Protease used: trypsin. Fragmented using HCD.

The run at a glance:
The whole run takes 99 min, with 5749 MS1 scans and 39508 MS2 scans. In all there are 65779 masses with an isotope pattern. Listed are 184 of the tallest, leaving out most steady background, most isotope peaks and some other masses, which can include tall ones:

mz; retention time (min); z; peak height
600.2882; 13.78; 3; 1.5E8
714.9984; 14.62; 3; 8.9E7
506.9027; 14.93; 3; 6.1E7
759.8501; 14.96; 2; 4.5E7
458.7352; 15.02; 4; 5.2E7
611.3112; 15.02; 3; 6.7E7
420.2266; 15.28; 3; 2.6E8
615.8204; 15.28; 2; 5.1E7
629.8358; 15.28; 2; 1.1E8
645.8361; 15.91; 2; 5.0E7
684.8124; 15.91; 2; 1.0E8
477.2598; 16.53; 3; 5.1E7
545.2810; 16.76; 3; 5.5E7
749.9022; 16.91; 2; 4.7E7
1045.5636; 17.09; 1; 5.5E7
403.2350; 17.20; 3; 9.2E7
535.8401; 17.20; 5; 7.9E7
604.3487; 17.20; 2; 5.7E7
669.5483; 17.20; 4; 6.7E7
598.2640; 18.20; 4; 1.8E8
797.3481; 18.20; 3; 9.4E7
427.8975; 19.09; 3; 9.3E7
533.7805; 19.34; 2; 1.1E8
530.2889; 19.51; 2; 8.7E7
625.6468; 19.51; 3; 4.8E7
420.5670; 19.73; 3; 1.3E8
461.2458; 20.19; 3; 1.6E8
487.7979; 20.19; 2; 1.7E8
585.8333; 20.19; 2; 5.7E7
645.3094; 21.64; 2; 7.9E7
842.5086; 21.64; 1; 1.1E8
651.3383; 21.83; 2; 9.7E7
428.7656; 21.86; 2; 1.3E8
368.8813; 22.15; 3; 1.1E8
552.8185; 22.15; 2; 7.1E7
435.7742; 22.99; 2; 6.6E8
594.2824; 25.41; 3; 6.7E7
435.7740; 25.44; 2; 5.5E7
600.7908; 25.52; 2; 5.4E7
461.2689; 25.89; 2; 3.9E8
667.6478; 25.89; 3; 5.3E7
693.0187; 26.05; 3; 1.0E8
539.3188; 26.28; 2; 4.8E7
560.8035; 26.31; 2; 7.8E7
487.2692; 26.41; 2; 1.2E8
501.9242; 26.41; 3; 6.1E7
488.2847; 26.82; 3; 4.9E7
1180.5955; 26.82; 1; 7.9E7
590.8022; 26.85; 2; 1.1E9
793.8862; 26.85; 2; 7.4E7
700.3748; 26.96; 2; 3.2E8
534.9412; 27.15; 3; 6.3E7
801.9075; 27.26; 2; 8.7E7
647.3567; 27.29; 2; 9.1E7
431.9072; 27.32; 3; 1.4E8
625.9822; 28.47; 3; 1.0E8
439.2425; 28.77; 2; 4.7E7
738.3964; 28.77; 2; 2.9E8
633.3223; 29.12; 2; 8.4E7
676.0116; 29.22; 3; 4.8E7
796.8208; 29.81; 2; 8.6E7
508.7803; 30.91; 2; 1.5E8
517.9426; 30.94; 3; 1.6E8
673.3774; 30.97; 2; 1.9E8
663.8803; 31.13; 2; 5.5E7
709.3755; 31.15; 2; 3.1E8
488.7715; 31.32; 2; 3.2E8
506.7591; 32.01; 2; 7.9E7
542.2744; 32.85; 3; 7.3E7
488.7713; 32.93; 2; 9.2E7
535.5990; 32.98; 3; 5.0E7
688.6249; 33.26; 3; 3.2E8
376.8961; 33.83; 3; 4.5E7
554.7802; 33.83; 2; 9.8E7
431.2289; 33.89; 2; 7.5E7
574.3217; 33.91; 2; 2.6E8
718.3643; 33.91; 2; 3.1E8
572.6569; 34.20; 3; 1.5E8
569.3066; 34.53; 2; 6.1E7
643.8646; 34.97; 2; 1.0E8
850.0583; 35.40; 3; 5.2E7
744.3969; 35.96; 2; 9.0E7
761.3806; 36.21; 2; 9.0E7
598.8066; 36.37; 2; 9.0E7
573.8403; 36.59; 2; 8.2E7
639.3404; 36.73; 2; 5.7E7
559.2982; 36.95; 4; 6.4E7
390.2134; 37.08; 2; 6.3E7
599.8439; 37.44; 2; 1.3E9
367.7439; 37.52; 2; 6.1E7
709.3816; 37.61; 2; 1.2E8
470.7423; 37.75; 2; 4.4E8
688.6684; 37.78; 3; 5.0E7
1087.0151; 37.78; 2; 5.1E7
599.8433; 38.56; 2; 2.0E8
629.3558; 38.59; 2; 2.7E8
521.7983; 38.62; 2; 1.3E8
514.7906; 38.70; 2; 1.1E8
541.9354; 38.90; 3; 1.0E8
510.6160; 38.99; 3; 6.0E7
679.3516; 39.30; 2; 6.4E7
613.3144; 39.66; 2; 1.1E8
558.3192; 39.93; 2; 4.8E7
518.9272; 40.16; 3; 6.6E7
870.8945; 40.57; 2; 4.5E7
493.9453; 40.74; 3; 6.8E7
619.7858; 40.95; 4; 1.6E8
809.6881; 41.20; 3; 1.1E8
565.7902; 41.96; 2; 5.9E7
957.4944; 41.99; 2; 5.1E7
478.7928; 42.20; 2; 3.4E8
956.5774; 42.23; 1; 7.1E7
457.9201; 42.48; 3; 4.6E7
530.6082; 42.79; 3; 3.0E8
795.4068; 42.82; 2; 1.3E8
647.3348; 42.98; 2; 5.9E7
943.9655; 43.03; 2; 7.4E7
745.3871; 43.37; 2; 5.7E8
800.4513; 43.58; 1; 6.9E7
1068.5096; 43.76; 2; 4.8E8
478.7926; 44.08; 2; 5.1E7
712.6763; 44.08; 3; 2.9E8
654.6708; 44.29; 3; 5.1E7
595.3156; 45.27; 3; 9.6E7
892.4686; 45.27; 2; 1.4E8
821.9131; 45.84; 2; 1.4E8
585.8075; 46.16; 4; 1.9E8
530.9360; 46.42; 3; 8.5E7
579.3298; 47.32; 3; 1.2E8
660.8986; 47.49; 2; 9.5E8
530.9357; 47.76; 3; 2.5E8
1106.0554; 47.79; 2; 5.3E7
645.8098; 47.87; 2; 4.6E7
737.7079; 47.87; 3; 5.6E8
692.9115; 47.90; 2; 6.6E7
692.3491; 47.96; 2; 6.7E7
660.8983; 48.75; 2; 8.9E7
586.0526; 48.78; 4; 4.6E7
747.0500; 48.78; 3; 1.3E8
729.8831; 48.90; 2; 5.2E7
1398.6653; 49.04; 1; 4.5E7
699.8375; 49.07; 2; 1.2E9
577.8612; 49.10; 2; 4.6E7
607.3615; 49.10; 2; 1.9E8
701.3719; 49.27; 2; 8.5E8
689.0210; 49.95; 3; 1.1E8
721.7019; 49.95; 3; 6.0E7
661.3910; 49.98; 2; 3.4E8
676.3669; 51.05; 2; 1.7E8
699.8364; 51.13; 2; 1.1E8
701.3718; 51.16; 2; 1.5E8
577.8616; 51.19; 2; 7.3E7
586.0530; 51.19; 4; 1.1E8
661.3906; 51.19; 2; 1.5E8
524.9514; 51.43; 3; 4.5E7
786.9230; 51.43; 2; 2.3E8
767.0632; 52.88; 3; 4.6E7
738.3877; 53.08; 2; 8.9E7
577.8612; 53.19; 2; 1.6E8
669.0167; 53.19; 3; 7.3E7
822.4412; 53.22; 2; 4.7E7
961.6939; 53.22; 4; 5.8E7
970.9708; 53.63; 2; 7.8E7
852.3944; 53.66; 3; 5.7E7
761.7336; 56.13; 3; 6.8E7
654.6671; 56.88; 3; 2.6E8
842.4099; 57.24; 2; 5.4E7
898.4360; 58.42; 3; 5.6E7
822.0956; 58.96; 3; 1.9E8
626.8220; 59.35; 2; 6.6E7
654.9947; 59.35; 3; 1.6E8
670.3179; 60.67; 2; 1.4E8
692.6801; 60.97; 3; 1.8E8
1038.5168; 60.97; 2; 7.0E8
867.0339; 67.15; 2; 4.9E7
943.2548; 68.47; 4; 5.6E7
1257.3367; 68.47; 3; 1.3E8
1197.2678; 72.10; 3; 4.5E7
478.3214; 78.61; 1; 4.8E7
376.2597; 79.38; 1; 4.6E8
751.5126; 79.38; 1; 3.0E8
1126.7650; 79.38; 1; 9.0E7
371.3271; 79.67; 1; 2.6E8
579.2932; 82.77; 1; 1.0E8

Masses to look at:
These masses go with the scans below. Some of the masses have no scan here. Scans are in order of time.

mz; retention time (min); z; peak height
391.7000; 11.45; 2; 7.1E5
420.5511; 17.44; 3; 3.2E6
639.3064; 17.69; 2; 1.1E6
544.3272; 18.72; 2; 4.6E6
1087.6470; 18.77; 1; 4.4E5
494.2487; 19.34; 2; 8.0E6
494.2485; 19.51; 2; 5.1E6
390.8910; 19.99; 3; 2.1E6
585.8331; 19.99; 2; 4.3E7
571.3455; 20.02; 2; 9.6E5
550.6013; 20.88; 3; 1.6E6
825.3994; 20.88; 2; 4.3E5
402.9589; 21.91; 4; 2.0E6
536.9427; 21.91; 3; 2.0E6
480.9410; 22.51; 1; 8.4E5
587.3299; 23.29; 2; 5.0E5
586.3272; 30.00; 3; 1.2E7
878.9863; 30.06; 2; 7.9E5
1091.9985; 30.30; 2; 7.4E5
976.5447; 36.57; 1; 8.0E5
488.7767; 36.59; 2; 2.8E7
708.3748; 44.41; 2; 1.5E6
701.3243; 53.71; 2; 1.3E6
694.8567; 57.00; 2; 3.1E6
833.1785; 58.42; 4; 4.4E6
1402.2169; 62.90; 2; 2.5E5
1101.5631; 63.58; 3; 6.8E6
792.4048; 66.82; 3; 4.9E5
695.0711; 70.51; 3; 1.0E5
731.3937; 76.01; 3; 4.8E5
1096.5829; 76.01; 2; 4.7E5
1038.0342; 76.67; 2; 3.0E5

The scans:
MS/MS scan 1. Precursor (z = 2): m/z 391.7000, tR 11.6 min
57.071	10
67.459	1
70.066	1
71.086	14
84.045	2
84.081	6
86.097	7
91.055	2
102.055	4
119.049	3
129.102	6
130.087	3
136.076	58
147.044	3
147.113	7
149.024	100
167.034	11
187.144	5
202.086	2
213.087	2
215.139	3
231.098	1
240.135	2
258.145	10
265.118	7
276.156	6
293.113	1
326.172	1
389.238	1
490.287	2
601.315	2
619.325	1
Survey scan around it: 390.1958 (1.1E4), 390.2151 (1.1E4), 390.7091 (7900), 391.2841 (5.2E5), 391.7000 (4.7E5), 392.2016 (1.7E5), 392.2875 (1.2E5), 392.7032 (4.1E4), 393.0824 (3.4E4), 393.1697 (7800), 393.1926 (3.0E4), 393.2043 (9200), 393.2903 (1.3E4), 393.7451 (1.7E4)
Hits: unknown

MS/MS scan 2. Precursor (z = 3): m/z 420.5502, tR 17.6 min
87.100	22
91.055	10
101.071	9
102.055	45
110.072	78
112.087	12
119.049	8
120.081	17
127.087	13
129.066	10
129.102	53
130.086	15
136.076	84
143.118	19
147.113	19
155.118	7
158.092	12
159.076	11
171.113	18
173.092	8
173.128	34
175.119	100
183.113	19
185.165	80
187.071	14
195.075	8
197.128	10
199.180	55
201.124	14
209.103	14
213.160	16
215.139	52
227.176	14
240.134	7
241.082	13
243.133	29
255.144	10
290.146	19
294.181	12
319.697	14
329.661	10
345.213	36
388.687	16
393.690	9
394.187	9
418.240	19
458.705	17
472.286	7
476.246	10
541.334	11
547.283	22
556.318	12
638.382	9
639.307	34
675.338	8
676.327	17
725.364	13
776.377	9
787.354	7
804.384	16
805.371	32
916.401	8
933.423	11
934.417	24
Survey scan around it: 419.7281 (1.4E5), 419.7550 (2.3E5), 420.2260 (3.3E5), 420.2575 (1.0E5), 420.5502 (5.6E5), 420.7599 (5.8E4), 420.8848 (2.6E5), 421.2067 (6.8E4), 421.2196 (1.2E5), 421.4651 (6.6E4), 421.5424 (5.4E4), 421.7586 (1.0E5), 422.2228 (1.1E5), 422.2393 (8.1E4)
Hits:
- ILGEAHYETAR	secure
Peak assignments: imm(E) at 102.055, imm(H) at 110.072, imm(R-NH3) at 112.087, imm(Y) at 136.076, y(1)-NH3 at 158.092, y(1) at 175.119, a(2) at 199.180, b(2) at 227.176, y(6)²⁺ at 388.687, y(4) at 476.246, y(5) at 639.307

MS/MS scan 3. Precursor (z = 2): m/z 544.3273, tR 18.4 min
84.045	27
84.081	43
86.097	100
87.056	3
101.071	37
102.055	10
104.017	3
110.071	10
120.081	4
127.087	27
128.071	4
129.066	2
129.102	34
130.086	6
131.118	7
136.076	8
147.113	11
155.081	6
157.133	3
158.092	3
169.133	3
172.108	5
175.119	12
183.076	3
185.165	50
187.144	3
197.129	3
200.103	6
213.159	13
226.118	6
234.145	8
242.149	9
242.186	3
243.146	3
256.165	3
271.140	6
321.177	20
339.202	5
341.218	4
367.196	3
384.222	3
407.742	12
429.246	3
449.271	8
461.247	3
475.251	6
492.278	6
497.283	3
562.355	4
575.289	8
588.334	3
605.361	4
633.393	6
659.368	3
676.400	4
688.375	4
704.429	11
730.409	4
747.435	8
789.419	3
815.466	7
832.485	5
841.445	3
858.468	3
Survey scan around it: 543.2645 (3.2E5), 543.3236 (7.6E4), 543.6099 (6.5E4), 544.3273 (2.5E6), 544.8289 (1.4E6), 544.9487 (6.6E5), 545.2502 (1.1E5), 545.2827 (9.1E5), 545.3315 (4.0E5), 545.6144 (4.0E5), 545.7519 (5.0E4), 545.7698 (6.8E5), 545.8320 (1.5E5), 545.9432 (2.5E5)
Hits:
- VLQAALK[+43.0058]SSK	probable
Peak assignments: imm(Q-NH3) at 84.045, imm(K-NH3) at 84.081, imm(L/I) at 86.097, imm(Q) at 101.071, y(1)-H2O at 129.102, y(1)-NH3 at 130.086, y(1) at 147.113, int QA-CO at 172.108, a(2) at 185.165, int QA at 200.103, b(2) at 213.159, y(2) at 234.145, int LQ at 242.149, int AAL at 256.165, int QAA at 271.140, y(3) at 321.177, b(3) at 341.218, int LQAA at 384.222, y(8)-H2O²⁺ at 429.246, y(4)-NH3 at 475.251, y(4) at 492.278, y(5)-NH3 at 588.334, y(5) at 605.361, y(6)-NH3 at 659.368, y(6) at 676.400, y(7)-NH3 at 730.409, y(7) at 747.435, y(8)-NH3 at 858.468

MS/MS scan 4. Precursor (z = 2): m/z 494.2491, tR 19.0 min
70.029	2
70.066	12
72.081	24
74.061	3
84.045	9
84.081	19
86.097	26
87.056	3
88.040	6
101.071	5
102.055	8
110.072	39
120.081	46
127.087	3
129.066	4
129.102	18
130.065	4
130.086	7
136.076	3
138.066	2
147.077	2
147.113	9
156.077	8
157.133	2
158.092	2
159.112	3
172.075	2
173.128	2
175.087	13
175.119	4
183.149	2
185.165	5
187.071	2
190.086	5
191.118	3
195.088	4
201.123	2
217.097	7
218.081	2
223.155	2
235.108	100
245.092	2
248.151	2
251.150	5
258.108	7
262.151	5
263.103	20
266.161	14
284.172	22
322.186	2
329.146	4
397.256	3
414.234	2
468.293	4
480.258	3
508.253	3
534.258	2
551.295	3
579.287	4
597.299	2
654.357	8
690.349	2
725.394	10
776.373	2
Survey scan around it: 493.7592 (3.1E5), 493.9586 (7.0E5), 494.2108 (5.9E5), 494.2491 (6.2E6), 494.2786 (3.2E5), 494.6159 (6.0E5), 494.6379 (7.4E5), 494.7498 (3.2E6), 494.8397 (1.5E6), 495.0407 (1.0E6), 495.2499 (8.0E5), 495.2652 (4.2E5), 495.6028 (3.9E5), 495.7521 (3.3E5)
Hits:
- DFAGEALHK	secure
Peak assignments: imm(E-H2O) at 84.045, imm(K-NH3) at 84.081, imm(L/I) at 86.097, a(1) at 88.040, int AG-CO at 101.071, imm(E) at 102.055, imm(H) at 110.072, imm(F) at 120.081, int AG at 129.066, y(1)-H2O at 129.102, y(1)-NH3 at 130.086, y(1) at 147.113, int GE at 187.071, int LH-CO at 223.155, a(2) at 235.108, b(2)-H2O at 245.092, int LH at 251.150, int AGE at 258.108, b(2) at 263.103, y(2)-H2O at 266.161, y(2) at 284.172, int ALH at 322.186, int AGEA at 329.146, y(3) at 397.256, y(4) at 468.293, y(6) at 654.357, y(7) at 725.394

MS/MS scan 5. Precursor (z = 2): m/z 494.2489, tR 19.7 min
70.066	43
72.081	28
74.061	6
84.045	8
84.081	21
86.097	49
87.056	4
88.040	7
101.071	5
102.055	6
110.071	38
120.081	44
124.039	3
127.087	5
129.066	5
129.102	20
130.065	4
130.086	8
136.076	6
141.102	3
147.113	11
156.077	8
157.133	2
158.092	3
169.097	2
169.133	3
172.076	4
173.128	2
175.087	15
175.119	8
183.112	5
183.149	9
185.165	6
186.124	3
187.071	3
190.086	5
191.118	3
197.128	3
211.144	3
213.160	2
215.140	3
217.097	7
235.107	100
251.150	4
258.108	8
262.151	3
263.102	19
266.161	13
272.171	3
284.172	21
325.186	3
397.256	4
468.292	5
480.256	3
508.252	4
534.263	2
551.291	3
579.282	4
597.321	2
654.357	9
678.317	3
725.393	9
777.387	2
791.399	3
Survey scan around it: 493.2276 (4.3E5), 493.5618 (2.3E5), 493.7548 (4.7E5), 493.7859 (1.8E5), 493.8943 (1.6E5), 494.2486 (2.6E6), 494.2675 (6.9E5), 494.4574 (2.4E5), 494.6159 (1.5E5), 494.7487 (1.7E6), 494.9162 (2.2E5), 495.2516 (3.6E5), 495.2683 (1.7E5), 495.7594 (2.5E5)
Same precursor as scan 4. Recurring here: scan 4's b(2), y(1), y(2), y(3), y(4), y(6) and y(7).
Hits:
- DFAGEALHK	secure
Peak assignments: imm(E-H2O) at 84.045, imm(K-NH3) at 84.081, imm(L/I) at 86.097, a(1) at 88.040, int AG-CO at 101.071, imm(E) at 102.055, imm(H) at 110.071, imm(F) at 120.081, int AG at 129.066, y(1)-H2O at 129.102, y(1)-NH3 at 130.086, y(1) at 147.113, int GE at 187.071, a(2) at 235.107, int LH at 251.150, int AGE at 258.108, b(2) at 263.102, y(2)-H2O at 266.161, y(2) at 284.172, y(3) at 397.256, y(4) at 468.292, y(6) at 654.357, y(7) at 725.393

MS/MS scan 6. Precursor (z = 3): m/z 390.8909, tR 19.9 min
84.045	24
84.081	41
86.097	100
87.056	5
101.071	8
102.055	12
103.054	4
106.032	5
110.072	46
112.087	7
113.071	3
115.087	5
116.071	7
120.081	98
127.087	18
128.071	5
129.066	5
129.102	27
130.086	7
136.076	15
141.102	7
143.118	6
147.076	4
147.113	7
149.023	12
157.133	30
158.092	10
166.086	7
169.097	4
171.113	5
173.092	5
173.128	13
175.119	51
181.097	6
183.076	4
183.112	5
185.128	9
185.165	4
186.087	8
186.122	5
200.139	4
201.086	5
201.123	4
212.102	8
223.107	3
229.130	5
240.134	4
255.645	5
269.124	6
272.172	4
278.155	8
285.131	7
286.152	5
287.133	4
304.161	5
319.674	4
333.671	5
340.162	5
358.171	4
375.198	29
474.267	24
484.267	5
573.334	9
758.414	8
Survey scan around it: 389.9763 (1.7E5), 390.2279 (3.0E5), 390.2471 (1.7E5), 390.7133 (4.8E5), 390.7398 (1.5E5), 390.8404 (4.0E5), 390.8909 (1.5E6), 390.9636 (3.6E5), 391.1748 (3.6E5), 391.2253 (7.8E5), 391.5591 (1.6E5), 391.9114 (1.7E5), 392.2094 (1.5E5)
Hits:
- ALGK[+43.0058]GQVVAER	probable
Peak assignments: imm(E-H2O) at 84.045, imm(L/I) at 86.097, imm(Q) at 101.071, imm(E) at 102.055, imm(R-NH3) at 112.087, a(2) at 157.133, y(1)-NH3 at 158.092, y(1) at 175.119, b(2) at 185.128, y(2)-H2O at 286.152, y(2)-NH3 at 287.133, y(2) at 304.161, y(3)-NH3 at 358.171, y(3) at 375.198, y(4) at 474.267, y(5) at 573.334, y(7) at 758.414

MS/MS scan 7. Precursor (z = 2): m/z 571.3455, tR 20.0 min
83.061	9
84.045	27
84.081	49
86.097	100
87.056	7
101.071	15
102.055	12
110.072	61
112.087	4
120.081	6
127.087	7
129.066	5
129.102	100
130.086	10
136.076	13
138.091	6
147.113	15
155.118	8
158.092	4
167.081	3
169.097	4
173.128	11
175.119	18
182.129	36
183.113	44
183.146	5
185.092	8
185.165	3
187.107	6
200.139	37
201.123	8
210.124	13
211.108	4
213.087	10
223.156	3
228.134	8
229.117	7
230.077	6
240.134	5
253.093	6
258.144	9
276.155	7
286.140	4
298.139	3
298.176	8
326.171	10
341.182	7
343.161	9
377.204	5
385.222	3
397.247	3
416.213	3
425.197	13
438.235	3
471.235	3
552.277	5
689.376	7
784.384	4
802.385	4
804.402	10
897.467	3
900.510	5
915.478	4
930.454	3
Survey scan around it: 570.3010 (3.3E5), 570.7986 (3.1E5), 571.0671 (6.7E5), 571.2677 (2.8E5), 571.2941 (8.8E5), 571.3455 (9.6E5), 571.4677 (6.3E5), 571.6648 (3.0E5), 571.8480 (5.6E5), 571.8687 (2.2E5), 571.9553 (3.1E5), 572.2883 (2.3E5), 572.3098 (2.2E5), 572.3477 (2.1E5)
Hits:
- LKPDLVVTEK	probable
Peak assignments: imm(E-H2O) at 84.045, imm(K-NH3) at 84.081, imm(L/I) at 86.097, imm(E) at 102.055, y(1)-H2O at 129.102, y(1)-NH3 at 130.086, y(1) at 147.113, y(2)-H2O at 258.144, y(2) at 276.155, y(3) at 377.204, y(8) at 900.510

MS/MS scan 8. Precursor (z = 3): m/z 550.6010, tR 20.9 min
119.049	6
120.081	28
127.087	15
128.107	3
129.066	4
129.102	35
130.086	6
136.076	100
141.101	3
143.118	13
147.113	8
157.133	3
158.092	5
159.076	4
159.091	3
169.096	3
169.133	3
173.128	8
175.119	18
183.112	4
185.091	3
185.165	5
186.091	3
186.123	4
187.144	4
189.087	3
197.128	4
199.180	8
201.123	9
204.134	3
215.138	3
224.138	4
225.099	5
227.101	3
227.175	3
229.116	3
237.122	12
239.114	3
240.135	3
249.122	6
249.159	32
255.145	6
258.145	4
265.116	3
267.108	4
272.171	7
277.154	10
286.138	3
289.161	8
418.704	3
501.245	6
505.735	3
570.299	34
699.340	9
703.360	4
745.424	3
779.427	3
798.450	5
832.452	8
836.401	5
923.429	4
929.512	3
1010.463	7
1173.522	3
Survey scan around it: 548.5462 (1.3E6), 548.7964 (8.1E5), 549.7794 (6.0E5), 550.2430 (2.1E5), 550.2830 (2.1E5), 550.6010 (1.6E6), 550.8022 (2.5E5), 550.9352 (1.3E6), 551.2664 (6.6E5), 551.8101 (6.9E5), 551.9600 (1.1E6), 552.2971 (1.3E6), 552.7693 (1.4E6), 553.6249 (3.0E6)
Hits:
- YLVTYSSHEPSNPR	secure
Peak assignments: imm(Y) at 136.076, y(1)-NH3 at 158.092, int VT-CO at 173.128, y(1) at 175.119, int VT-H2O at 183.112, int PS at 185.091, int VT at 201.123, int SH at 225.099, int EP at 227.101, int TY-CO at 237.122, int HE-CO at 239.114, a(2) at 249.159, y(2)-NH3 at 255.145, int TY at 265.116, int HE at 267.108, y(2) at 272.171, b(2) at 277.154, y(7)²⁺ at 418.704, y(9)²⁺ at 505.735, y(5) at 570.299, y(6) at 699.340, y(7) at 836.401, y(8) at 923.429, y(9) at 1010.463, y(10) at 1173.522

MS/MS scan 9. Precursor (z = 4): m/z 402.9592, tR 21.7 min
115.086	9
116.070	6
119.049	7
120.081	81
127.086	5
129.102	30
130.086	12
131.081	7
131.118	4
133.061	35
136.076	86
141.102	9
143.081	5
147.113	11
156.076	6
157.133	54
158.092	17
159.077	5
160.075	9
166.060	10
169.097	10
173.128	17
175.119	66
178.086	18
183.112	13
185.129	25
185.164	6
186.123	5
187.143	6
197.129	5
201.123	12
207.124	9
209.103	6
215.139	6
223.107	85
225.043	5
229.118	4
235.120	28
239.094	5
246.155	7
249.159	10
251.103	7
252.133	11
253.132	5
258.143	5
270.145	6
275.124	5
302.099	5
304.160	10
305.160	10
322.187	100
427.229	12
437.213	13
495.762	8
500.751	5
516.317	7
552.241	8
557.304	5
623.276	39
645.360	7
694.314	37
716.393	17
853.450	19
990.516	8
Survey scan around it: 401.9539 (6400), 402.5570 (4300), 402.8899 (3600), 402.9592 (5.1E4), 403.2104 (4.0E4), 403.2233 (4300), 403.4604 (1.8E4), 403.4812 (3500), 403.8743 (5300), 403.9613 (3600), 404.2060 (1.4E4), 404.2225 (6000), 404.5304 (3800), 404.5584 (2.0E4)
Hits:
- SYLSAPHHAELVER	secure
Peak assignments: imm(Y) at 136.076, y(1)-NH3 at 158.092, y(1) at 175.119, a(2) at 223.107, b(2) at 251.103, y(2) at 304.160, y(7)²⁺ at 427.229, y(8)²⁺ at 495.762, y(4) at 516.317, y(5) at 645.360, y(6) at 716.393, y(7) at 853.450, y(8) at 990.516

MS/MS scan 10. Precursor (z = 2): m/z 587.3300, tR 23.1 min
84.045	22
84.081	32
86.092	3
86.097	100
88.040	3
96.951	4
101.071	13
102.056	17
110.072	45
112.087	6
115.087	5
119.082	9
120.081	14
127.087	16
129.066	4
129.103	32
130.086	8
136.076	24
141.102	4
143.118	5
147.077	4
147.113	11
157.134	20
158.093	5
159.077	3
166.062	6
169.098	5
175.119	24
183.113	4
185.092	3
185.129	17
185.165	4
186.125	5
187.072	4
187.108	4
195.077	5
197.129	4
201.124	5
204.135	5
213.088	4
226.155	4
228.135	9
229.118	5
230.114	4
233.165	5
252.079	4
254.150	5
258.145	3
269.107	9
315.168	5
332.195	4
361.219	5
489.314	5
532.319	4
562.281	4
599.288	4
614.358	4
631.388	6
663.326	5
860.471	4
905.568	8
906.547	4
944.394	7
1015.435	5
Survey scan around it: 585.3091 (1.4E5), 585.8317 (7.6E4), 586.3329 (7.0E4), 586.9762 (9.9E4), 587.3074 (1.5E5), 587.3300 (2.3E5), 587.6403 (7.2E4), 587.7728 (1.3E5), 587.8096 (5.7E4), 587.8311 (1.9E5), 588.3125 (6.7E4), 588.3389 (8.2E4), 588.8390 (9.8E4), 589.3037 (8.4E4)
Hits:
- LALNVTTEQGK	secure
Peak assignments: imm(E-H2O) at 84.045, imm(K-NH3) at 84.081, imm(L/I) at 86.097, imm(Q) at 101.071, imm(E) at 102.056, y(1)-H2O at 129.103, y(1)-NH3 at 130.086, y(1) at 147.113, a(2) at 157.134, b(2) at 185.129, y(2)-H2O at 186.125, y(2)-NH3 at 187.108, y(2) at 204.135, y(3)-NH3 at 315.168, y(3) at 332.195, y(5) at 562.281, y(6) at 663.326

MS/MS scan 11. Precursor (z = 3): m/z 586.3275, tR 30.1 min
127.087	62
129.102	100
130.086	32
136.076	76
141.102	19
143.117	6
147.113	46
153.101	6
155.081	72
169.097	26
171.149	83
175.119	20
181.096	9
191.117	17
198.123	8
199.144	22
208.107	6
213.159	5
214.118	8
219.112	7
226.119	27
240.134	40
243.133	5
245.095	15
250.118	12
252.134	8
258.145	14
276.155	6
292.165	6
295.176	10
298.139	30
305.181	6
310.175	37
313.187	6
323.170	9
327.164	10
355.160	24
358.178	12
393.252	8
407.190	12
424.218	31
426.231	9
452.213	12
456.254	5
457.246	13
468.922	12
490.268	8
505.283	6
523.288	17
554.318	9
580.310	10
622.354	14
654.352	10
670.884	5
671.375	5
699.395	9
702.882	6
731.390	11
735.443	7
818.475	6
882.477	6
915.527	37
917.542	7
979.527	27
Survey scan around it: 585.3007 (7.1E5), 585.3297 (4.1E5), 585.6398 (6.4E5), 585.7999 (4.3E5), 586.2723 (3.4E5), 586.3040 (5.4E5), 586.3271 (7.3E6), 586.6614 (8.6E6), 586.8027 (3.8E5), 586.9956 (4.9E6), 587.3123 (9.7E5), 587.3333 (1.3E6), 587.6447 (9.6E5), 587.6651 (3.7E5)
Hits:
- VVPGPAEKPM[+15.9949]IVVNYK	secure
Peak assignments: y(1)-H2O at 129.102, y(1)-NH3 at 130.086, imm(Y) at 136.076, y(1) at 147.113, a(2) at 171.149, b(2) at 199.144, int GPA at 226.119, int PGP at 252.134, y(2)-H2O at 292.165, int PAE at 298.139, y(2) at 310.175, int VVN at 313.187, int PGPA at 323.170, int GPAE at 355.160, int PM[+15.9949]I at 358.178, y(3)-NH3 at 407.190, y(3) at 424.218, int PAEK at 426.231, int PGPAE at 452.213, int PM[+15.9949]IV at 457.246, y(8)²⁺ at 490.268, y(4) at 523.288, y(9)²⁺ at 554.318, int PGPAEK at 580.310, y(5) at 622.354, y(11)²⁺ at 654.352, y(12)-CH4SO²⁺ at 670.884, y(13)-CH4SO²⁺ at 699.395, y(12)²⁺ at 702.882, y(13)²⁺ at 731.390, y(6) at 735.443, y(7)-CH4SO at 818.475, y(7) at 882.477, y(8)-CH4SO at 915.527, y(8) at 979.527

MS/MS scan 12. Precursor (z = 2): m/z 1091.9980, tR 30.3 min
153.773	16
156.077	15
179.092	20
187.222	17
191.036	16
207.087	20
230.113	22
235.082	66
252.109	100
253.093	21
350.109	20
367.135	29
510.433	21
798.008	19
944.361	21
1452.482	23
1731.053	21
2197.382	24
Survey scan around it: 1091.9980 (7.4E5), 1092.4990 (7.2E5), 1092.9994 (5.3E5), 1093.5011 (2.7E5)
Hits:
- NHDQFTPVFNTSAQTQHPN	uncertain
Peak assignments: y(2) at 230.113, b(2)-NH3 at 235.082, b(2) at 252.109, int HD at 253.093, b(3)-NH3 at 350.109, b(3) at 367.135

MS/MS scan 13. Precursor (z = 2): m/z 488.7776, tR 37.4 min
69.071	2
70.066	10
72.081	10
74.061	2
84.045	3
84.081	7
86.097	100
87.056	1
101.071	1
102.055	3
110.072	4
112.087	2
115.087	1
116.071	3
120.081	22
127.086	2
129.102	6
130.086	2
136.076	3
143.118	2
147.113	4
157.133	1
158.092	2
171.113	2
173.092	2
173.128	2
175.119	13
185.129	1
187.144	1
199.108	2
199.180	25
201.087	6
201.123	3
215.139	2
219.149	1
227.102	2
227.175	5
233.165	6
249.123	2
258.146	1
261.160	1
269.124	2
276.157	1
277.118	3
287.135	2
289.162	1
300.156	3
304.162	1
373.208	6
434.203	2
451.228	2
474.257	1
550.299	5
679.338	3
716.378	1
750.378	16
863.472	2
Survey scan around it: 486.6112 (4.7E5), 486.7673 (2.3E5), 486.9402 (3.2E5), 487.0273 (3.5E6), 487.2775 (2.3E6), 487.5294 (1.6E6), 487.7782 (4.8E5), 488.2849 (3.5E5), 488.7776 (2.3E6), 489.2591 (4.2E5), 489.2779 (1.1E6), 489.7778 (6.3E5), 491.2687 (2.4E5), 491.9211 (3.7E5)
Hits:
- LIAEVFER	secure
Peak assignments: imm(V) at 72.081, imm(E-H2O) at 84.045, imm(L/I) at 86.097, imm(E) at 102.055, imm(R-NH3) at 112.087, imm(F) at 120.081, int IA-CO at 157.133, y(1)-NH3 at 158.092, int AE-CO at 173.092, y(1) at 175.119, int IA at 185.129, a(2) at 199.180, int AE at 201.087, b(2) at 227.175, int FE-CO at 249.123, int FE at 277.118, y(2)-NH3 at 287.135, int AEV at 300.156, y(2) at 304.162, y(3)-NH3 at 434.203, y(3) at 451.228, y(4) at 550.299, y(5) at 679.338, y(6) at 750.378, y(7) at 863.472

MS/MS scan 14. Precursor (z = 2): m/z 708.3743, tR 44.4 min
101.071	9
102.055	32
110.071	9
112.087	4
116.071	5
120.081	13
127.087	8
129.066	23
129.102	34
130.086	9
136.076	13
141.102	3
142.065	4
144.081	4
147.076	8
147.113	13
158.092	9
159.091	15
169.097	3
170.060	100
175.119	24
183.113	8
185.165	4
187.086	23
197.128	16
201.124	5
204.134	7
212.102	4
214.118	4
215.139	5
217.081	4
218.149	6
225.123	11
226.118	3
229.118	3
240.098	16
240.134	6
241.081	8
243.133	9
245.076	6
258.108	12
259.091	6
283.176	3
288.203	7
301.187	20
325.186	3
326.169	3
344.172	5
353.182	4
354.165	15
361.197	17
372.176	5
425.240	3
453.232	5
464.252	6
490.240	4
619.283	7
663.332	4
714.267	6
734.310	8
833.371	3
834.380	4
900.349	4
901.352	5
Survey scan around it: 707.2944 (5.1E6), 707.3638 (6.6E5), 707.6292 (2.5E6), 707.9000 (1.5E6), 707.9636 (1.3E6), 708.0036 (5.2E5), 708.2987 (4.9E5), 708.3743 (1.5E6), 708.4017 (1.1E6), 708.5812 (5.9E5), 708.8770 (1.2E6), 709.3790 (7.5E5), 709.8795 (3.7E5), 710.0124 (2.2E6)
Hits:
- [-17.0265]-QIEVLEEKYPGK	secure
Peak assignments: imm(Q) at 101.071, imm(E) at 102.055, y(1)-H2O at 129.102, y(1)-NH3 at 130.086, imm(Y) at 136.076, y(1) at 147.113, a(2) at 197.128, y(2) at 204.134, b(2) at 225.123, y(3)-H2O at 283.176, y(3) at 301.187, a(3) at 326.169, b(3) at 354.165, y(6)²⁺ at 361.197, int LEE at 372.176, a(4) at 425.240, b(4) at 453.232, y(4) at 464.252

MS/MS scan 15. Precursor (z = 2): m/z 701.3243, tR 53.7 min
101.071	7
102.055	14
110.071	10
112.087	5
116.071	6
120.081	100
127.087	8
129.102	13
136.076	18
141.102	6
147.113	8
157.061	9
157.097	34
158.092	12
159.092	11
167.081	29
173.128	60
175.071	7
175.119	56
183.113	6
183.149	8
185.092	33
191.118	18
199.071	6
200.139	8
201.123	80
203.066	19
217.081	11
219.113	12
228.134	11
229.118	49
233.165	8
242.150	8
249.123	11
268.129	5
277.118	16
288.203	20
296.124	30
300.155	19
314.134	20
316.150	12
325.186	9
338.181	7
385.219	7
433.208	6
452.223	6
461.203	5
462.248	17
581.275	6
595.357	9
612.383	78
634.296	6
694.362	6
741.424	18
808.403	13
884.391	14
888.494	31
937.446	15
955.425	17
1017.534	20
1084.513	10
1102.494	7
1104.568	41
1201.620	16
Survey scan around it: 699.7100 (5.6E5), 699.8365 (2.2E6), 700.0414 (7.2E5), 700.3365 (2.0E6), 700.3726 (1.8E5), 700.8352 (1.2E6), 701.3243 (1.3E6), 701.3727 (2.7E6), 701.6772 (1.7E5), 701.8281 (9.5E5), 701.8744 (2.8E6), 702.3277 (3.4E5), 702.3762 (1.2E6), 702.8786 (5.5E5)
Hits:
- DIAFASYGDTWR	secure
Peak assignments: imm(R-NH3) at 112.087, imm(F) at 120.081, imm(Y) at 136.076, y(1)-NH3 at 158.092, imm(W) at 159.092, y(1) at 175.119, a(2) at 201.123, b(2) at 229.118, b(3) at 300.155, y(3) at 462.248, y(5) at 634.296, y(7) at 884.391, y(8) at 955.425, y(9) at 1102.494
Another precursor seems to contribute: SLPSEFEPINLR [z=2] - y(2) at 288.203, y(5) at 612.383, y(6) at 741.424, y(7) at 888.494, y(8) at 1017.534, y(9) at 1104.568, y(10) at 1201.620

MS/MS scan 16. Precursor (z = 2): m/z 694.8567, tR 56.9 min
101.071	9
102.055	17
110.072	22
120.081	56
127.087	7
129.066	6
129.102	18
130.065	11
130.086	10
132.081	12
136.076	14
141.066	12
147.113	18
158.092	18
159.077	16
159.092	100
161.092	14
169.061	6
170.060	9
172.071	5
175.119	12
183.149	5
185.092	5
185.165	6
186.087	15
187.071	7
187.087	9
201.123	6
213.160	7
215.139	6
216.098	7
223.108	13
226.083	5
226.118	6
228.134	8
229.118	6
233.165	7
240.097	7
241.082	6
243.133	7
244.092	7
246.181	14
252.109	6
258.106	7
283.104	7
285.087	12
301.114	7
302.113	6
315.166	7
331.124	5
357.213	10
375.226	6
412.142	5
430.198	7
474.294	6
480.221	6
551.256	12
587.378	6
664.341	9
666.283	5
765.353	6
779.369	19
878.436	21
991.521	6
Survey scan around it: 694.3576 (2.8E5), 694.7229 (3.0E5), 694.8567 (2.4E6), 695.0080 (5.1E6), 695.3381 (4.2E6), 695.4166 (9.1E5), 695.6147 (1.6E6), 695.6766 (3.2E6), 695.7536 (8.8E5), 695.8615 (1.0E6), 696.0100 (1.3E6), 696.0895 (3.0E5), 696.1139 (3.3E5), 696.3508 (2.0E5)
Hits:
- DAWDTNVLVEVK	secure
Peak assignments: imm(E) at 102.055, y(1)-H2O at 129.102, y(1)-NH3 at 130.086, y(1) at 147.113, a(2) at 159.077, imm(W) at 159.092, b(2)-H2O at 169.061, b(2) at 187.071, y(2) at 246.181, int TNV at 315.166, int DTN at 331.124, y(3)-H2O at 357.213, y(3) at 375.226, y(4) at 474.294, y(5) at 587.378

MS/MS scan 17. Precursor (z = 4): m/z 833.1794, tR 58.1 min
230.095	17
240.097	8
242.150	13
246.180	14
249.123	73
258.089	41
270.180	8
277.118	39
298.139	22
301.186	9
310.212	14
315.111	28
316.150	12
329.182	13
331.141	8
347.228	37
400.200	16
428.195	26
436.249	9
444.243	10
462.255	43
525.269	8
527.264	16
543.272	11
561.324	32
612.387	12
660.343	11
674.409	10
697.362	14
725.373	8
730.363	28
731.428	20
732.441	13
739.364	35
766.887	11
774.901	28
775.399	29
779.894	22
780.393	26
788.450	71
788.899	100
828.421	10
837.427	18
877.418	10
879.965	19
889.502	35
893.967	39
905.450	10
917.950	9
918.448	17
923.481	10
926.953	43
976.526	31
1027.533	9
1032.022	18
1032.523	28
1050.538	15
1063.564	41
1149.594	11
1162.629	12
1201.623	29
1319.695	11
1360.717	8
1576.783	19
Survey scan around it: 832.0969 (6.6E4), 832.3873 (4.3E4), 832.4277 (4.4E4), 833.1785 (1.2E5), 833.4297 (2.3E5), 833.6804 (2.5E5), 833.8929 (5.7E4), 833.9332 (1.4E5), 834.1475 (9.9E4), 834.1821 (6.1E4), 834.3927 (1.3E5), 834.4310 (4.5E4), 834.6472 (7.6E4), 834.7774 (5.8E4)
Hits:
- FEPC[+57.0215]GLVQLH[+57.0215]AMPYGTVPIVSSTGGLVDTVK	outside chance
Peak assignments: y(2) at 246.180, a(2) at 249.123, int GLV at 270.180, b(2) at 277.118, int VDT-H2O at 298.139, int VPI at 310.212, int PC[+57.0215]G at 315.111, int VDT at 316.150, int TGGL at 329.182, int C[+57.0215]GL at 331.141, y(3) at 347.228, int PC[+57.0215]GL at 428.195, y(9)-H2O²⁺ at 436.249, y(4)-H2O at 444.243, y(4) at 462.255, int PC[+57.0215]GLV at 527.264, y(5) at 561.324, y(6) at 674.409, y(7) at 731.428, y(8) at 788.450, y(9) at 889.502, y(10) at 976.526, y(11) at 1063.564, y(12) at 1162.629

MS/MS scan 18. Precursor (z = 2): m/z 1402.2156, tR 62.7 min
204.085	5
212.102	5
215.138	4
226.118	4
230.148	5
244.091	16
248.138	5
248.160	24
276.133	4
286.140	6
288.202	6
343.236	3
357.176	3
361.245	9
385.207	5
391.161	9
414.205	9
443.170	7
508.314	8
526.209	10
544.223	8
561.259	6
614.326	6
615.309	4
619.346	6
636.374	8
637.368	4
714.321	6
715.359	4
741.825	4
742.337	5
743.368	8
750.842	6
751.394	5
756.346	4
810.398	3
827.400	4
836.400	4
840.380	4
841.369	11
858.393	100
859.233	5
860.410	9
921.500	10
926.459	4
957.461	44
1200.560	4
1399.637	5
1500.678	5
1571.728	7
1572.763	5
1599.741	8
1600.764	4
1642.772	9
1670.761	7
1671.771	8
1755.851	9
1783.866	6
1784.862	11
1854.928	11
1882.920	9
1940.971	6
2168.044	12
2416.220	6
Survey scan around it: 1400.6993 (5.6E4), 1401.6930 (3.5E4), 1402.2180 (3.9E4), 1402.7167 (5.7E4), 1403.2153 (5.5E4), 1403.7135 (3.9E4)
Hits:
- RQETVEDVPC[+71.0371]GNTVALVGLDQFITK	favoured
Peak assignments: int IT at 215.138, y(2)-H2O at 230.148, int DQ at 244.091, int QF-CO at 248.138, y(2) at 248.160, int QF at 276.133, int GLD at 286.140, y(3)-H2O at 343.236, int LDQ at 357.176, y(3) at 361.245, int VGLD at 385.207, int DQF at 391.161, b(3) at 414.205, int PC[+71.0371]GN at 443.170, y(4) at 508.314, b(5) at 614.326, y(5)-NH3 at 619.346, y(5) at 636.374, b(13)-H2O²⁺ at 741.825, b(13)-NH3²⁺ at 742.337, b(6) at 743.368, b(13)²⁺ at 750.842, y(6) at 751.394, b(7)-H2O at 840.380, b(7)-NH3 at 841.369, b(7) at 858.393, y(8) at 921.500, b(8) at 957.461, b(12) at 1399.637, b(13) at 1500.678, b(14) at 1599.741, a(15) at 1642.772, b(15) at 1670.761, b(15) M+1 at 1671.771, b(16) at 1783.866, b(16) M+1 at 1784.862, a(17) at 1854.928, b(17) at 1882.920, b(20) at 2168.044

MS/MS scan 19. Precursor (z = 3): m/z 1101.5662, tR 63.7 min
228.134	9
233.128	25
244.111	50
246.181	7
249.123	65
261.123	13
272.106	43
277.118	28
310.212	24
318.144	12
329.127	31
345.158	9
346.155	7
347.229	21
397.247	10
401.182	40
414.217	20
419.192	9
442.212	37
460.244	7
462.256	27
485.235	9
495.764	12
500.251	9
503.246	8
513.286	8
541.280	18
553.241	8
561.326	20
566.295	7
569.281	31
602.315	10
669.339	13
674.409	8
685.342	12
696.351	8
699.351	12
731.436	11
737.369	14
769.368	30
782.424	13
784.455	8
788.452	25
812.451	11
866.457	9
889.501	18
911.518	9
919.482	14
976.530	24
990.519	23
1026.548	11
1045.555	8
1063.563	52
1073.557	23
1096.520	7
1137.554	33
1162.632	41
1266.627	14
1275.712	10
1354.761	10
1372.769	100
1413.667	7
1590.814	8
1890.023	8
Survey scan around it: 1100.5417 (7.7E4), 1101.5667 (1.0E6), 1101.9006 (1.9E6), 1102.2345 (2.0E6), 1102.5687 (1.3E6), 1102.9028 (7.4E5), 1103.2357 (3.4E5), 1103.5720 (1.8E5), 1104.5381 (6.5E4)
Hits:
- FEPC[+71.0371]GLVQLHAM[+15.9949]PYGTVPIVSSTGGLVDTVK	favoured
Peak assignments: int VQ at 228.134, int PY-CO at 233.128, int PC[+71.0371]-CO at 244.111, y(2) at 246.181, a(2) at 249.123, int PY at 261.123, int PC[+71.0371] at 272.106, b(2) at 277.118, int VPI at 310.212, int PYG at 318.144, int PC[+71.0371]G at 329.127, int C[+71.0371]GL at 345.158, y(3) at 347.229, int PIVS at 397.247, int PYGT at 419.192, int PC[+71.0371]GL at 442.212, y(4) at 462.256, int PC[+71.0371]GLV at 541.280, y(5) at 561.326, int PC[+71.0371]GLVQ at 669.339, y(6) at 674.409, y(7) at 731.436, y(8) at 788.452, y(9) at 889.501, y(10) at 976.530, y(11)-H2O at 1045.555, y(11) at 1063.563, y(12) at 1162.632, b(11) at 1266.627, y(13) at 1275.712, y(14)-H2O at 1354.761, y(14) at 1372.769, b(12) at 1413.667, y(19) at 1890.023

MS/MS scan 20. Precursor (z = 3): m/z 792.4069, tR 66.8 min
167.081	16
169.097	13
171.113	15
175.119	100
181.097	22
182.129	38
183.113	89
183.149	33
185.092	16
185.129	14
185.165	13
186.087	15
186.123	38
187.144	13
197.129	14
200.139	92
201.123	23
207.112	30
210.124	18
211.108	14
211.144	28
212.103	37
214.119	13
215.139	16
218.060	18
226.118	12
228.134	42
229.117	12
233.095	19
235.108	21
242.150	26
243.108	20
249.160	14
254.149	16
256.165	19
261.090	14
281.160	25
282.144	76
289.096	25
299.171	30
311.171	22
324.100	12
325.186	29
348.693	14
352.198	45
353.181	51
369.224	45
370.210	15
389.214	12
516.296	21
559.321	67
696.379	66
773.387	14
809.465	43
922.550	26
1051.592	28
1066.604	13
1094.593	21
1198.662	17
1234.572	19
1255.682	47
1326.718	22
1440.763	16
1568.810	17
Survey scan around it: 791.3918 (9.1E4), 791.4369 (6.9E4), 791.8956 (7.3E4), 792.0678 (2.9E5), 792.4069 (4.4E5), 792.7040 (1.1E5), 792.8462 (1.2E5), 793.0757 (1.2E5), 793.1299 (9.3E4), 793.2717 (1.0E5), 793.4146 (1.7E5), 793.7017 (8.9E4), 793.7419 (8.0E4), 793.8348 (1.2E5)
Hits:
- QVAALYC[+57.0215]GANAGFEIIHGLVDR picked at isotope +1	secure
Peak assignments: int VA at 171.113, y(1) at 175.119, int AL at 185.129, int AN at 186.087, a(2) at 200.139, b(2)-H2O at 210.124, b(2)-NH3 at 211.108, int C[+57.0215]G at 218.060, b(2) at 228.134, int VAA at 242.150, int GAN at 243.108, int AAL at 256.165, b(3)-H2O at 281.160, b(3)-NH3 at 282.144, int C[+57.0215]GA at 289.096, b(3) at 299.171, int YC[+57.0215] at 324.100, y(6)²⁺ at 348.693, b(4)-H2O at 352.198, b(4)-NH3 at 353.181, b(4) at 370.210, y(3) at 389.214, y(5) at 559.321, y(6) at 696.379, y(7) at 809.465, y(8) at 922.550, y(9) at 1051.592, y(10) at 1198.662, y(11) at 1255.682, y(12) at 1326.718, y(13) at 1440.763, y(15) at 1568.810

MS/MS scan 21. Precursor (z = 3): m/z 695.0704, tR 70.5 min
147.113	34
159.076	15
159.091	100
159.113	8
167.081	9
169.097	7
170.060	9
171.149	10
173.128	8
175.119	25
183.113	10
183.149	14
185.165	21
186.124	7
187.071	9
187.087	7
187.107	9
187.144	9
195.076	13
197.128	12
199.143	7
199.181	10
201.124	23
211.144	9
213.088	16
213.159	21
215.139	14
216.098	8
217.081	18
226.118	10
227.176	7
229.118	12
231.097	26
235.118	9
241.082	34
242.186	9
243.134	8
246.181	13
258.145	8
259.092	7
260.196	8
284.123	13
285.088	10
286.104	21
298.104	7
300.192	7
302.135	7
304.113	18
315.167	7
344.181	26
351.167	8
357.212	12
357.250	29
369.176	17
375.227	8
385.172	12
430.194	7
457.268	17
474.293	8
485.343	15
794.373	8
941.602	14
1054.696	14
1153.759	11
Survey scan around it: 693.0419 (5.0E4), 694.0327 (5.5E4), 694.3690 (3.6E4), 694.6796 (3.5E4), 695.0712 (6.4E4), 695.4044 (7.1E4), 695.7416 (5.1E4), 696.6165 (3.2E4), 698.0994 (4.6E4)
Hits:
- EEGVTDSVLVLTELLKPLK	favoured
- EEGVTDSVLVITELLKPLK	outside chance
Peak assignments for the leading candidate: y(1) at 147.113, a(2) at 231.097, b(2)-H2O at 241.082, y(2)-H2O at 242.186, int GVT at 258.145, b(2) at 259.092, y(2) at 260.196, int DSV-H2O at 284.123, int TDS-H2O at 286.104, b(3)-H2O at 298.104, int SVL at 300.192, int DSV at 302.135, int TDS at 304.113, int LTE at 344.181, y(3) at 357.250, int LTEL at 457.268, y(4) at 485.343, y(8) at 941.602, y(9) at 1054.696, y(10) at 1153.759

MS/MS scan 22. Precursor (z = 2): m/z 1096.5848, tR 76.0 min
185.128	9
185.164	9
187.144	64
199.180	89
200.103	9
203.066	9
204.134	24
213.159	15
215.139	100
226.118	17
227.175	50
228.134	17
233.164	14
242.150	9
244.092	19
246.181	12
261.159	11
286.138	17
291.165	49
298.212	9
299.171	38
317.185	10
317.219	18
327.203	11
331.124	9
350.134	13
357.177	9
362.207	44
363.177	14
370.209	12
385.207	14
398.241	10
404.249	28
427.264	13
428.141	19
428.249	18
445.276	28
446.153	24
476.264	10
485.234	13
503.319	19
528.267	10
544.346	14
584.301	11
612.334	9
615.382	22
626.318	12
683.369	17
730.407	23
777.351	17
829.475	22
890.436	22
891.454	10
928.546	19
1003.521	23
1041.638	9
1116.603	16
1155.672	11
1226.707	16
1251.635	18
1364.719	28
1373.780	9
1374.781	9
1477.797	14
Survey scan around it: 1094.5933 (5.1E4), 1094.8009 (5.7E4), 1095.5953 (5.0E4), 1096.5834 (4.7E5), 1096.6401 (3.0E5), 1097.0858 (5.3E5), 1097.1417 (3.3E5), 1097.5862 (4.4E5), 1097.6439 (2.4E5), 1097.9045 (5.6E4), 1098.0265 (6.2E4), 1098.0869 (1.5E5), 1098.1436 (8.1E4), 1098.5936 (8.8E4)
Hits:
- LIAGDSDFFANLVVDAVQAVK	secure
Peak assignments: a(2) at 199.180, b(2) at 227.175, int IAG at 242.150, int AGD at 244.092, y(2) at 246.181, int VDA at 286.138, b(3) at 298.212, int ANL at 299.171, y(3) at 317.219, int NLV at 327.203, int AGDS at 331.124, int SDF at 350.134, int IAGD at 357.177, int AVQA at 370.209, int VVDA at 385.207, int ANLV at 398.241, y(4)-H2O at 427.264, y(4)-NH3 at 428.249, y(4) at 445.276, y(5) at 544.346, y(6) at 615.382, y(7) at 730.407, y(8) at 829.475, y(9) at 928.546, y(10) at 1041.638, y(11) at 1155.672, y(12) at 1226.707, y(13) at 1373.780, y(13) M+1 at 1374.781

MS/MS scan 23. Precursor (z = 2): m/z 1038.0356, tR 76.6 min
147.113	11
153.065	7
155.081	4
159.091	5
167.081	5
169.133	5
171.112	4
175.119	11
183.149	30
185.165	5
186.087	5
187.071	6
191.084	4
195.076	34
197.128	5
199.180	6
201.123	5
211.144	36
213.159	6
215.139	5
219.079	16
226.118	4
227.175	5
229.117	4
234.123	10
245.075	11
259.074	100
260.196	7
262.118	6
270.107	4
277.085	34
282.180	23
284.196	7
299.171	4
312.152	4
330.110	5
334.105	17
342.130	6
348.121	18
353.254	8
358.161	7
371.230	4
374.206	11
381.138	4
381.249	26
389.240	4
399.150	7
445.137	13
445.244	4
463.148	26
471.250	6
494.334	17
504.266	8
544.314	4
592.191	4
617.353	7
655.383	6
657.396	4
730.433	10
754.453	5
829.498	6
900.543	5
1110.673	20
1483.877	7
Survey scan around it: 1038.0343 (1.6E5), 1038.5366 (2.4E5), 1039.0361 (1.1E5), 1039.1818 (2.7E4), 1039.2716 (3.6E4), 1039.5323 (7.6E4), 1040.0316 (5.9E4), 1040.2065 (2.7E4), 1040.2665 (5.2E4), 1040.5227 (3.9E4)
Hits:
- [+42.0106]-SM[+15.9949]ADEPLYPIAVLIDELK	secure
Peak assignments: y(1) at 147.113, int AV at 171.112, int PL-CO at 183.149, int VL-CO at 185.165, int AD at 187.071, int M[+15.9949]A-CO at 191.084, int LI-CO at 199.180, int ID-CO at 201.123, int PL at 211.144, int VL at 213.159, int M[+15.9949]A at 219.079, int LI at 227.175, int ID at 229.117, int DE at 245.075, b(2)-H2O at 259.074, y(2) at 260.196, b(2) at 277.085, int PIA at 282.180, int IAV at 284.196, b(3)-H2O at 330.110, int M[+15.9949]AD at 334.105, int DEP at 342.130, b(3) at 348.121, int IDE at 358.161, y(3)-H2O at 371.230, int PLY at 374.206, int PIAV at 381.249, y(3) at 389.240, b(4)-CH4SO at 399.150, b(4)-H2O at 445.137, int YPIA at 445.244, b(4) at 463.148, int PIAVL at 494.334, y(4) at 504.266, b(5) at 592.191, y(5) at 617.353, int PLYPIA at 655.383, y(6) at 730.433, y(7) at 829.498, y(8) at 900.543, y(10) at 1110.673, y(13) at 1483.877

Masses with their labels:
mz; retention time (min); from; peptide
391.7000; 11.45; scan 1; unassigned
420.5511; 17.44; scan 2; ILGEAHYETAR
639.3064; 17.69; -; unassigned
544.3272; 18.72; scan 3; VLQAALK[+43.0058]SSK
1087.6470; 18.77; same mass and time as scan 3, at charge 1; VLQAALK[+43.0058]SSK
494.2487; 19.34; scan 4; DFAGEALHK
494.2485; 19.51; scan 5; DFAGEALHK
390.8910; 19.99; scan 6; ALGK[+43.0058]GQVVAER
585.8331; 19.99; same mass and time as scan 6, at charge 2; ALGK[+43.0058]GQVVAER
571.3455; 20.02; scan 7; LKPDLVVTEK
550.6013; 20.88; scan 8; YLVTYSSHEPSNPR
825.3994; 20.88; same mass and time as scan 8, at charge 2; YLVTYSSHEPSNPR
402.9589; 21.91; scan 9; SYLSAPHHAELVER
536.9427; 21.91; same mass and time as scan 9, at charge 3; SYLSAPHHAELVER
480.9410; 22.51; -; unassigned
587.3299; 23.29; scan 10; LALNVTTEQGK
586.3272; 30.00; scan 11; VVPGPAEKPM[+15.9949]IVVNYK
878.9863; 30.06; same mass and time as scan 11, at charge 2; VVPGPAEKPM[+15.9949]IVVNYK
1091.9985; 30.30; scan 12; NHDQFTPVFNTSAQTQHPN (uncertain)
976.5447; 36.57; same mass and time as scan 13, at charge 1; LIAEVFER
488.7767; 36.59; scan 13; LIAEVFER
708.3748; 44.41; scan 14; [-17.0265]-QIEVLEEKYPGK
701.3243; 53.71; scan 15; DIAFASYGDTWR
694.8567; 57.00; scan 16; DAWDTNVLVEVK
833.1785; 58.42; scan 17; FEPC[+57.0215]GLVQLH[+57.0215]AMPYGTVPIVSSTGGLVDTVK (only a guess)
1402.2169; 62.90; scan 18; RQETVEDVPC[+71.0371]GNTVALVGLDQFITK (uncertain)
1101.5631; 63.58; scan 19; FEPC[+71.0371]GLVQLHAM[+15.9949]PYGTVPIVSSTGGLVDTVK (uncertain)
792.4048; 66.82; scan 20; QVAALYC[+57.0215]GANAGFEIIHGLVDR picked at isotope +1
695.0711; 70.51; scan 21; EEGVTDSVLVLTELLKPLK (I or L uncertain)
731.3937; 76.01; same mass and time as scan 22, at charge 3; LIAGDSDFFANLVVDAVQAVK
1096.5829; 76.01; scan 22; LIAGDSDFFANLVVDAVQAVK
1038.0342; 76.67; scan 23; [+42.0106]-SM[+15.9949]ADEPLYPIAVLIDELK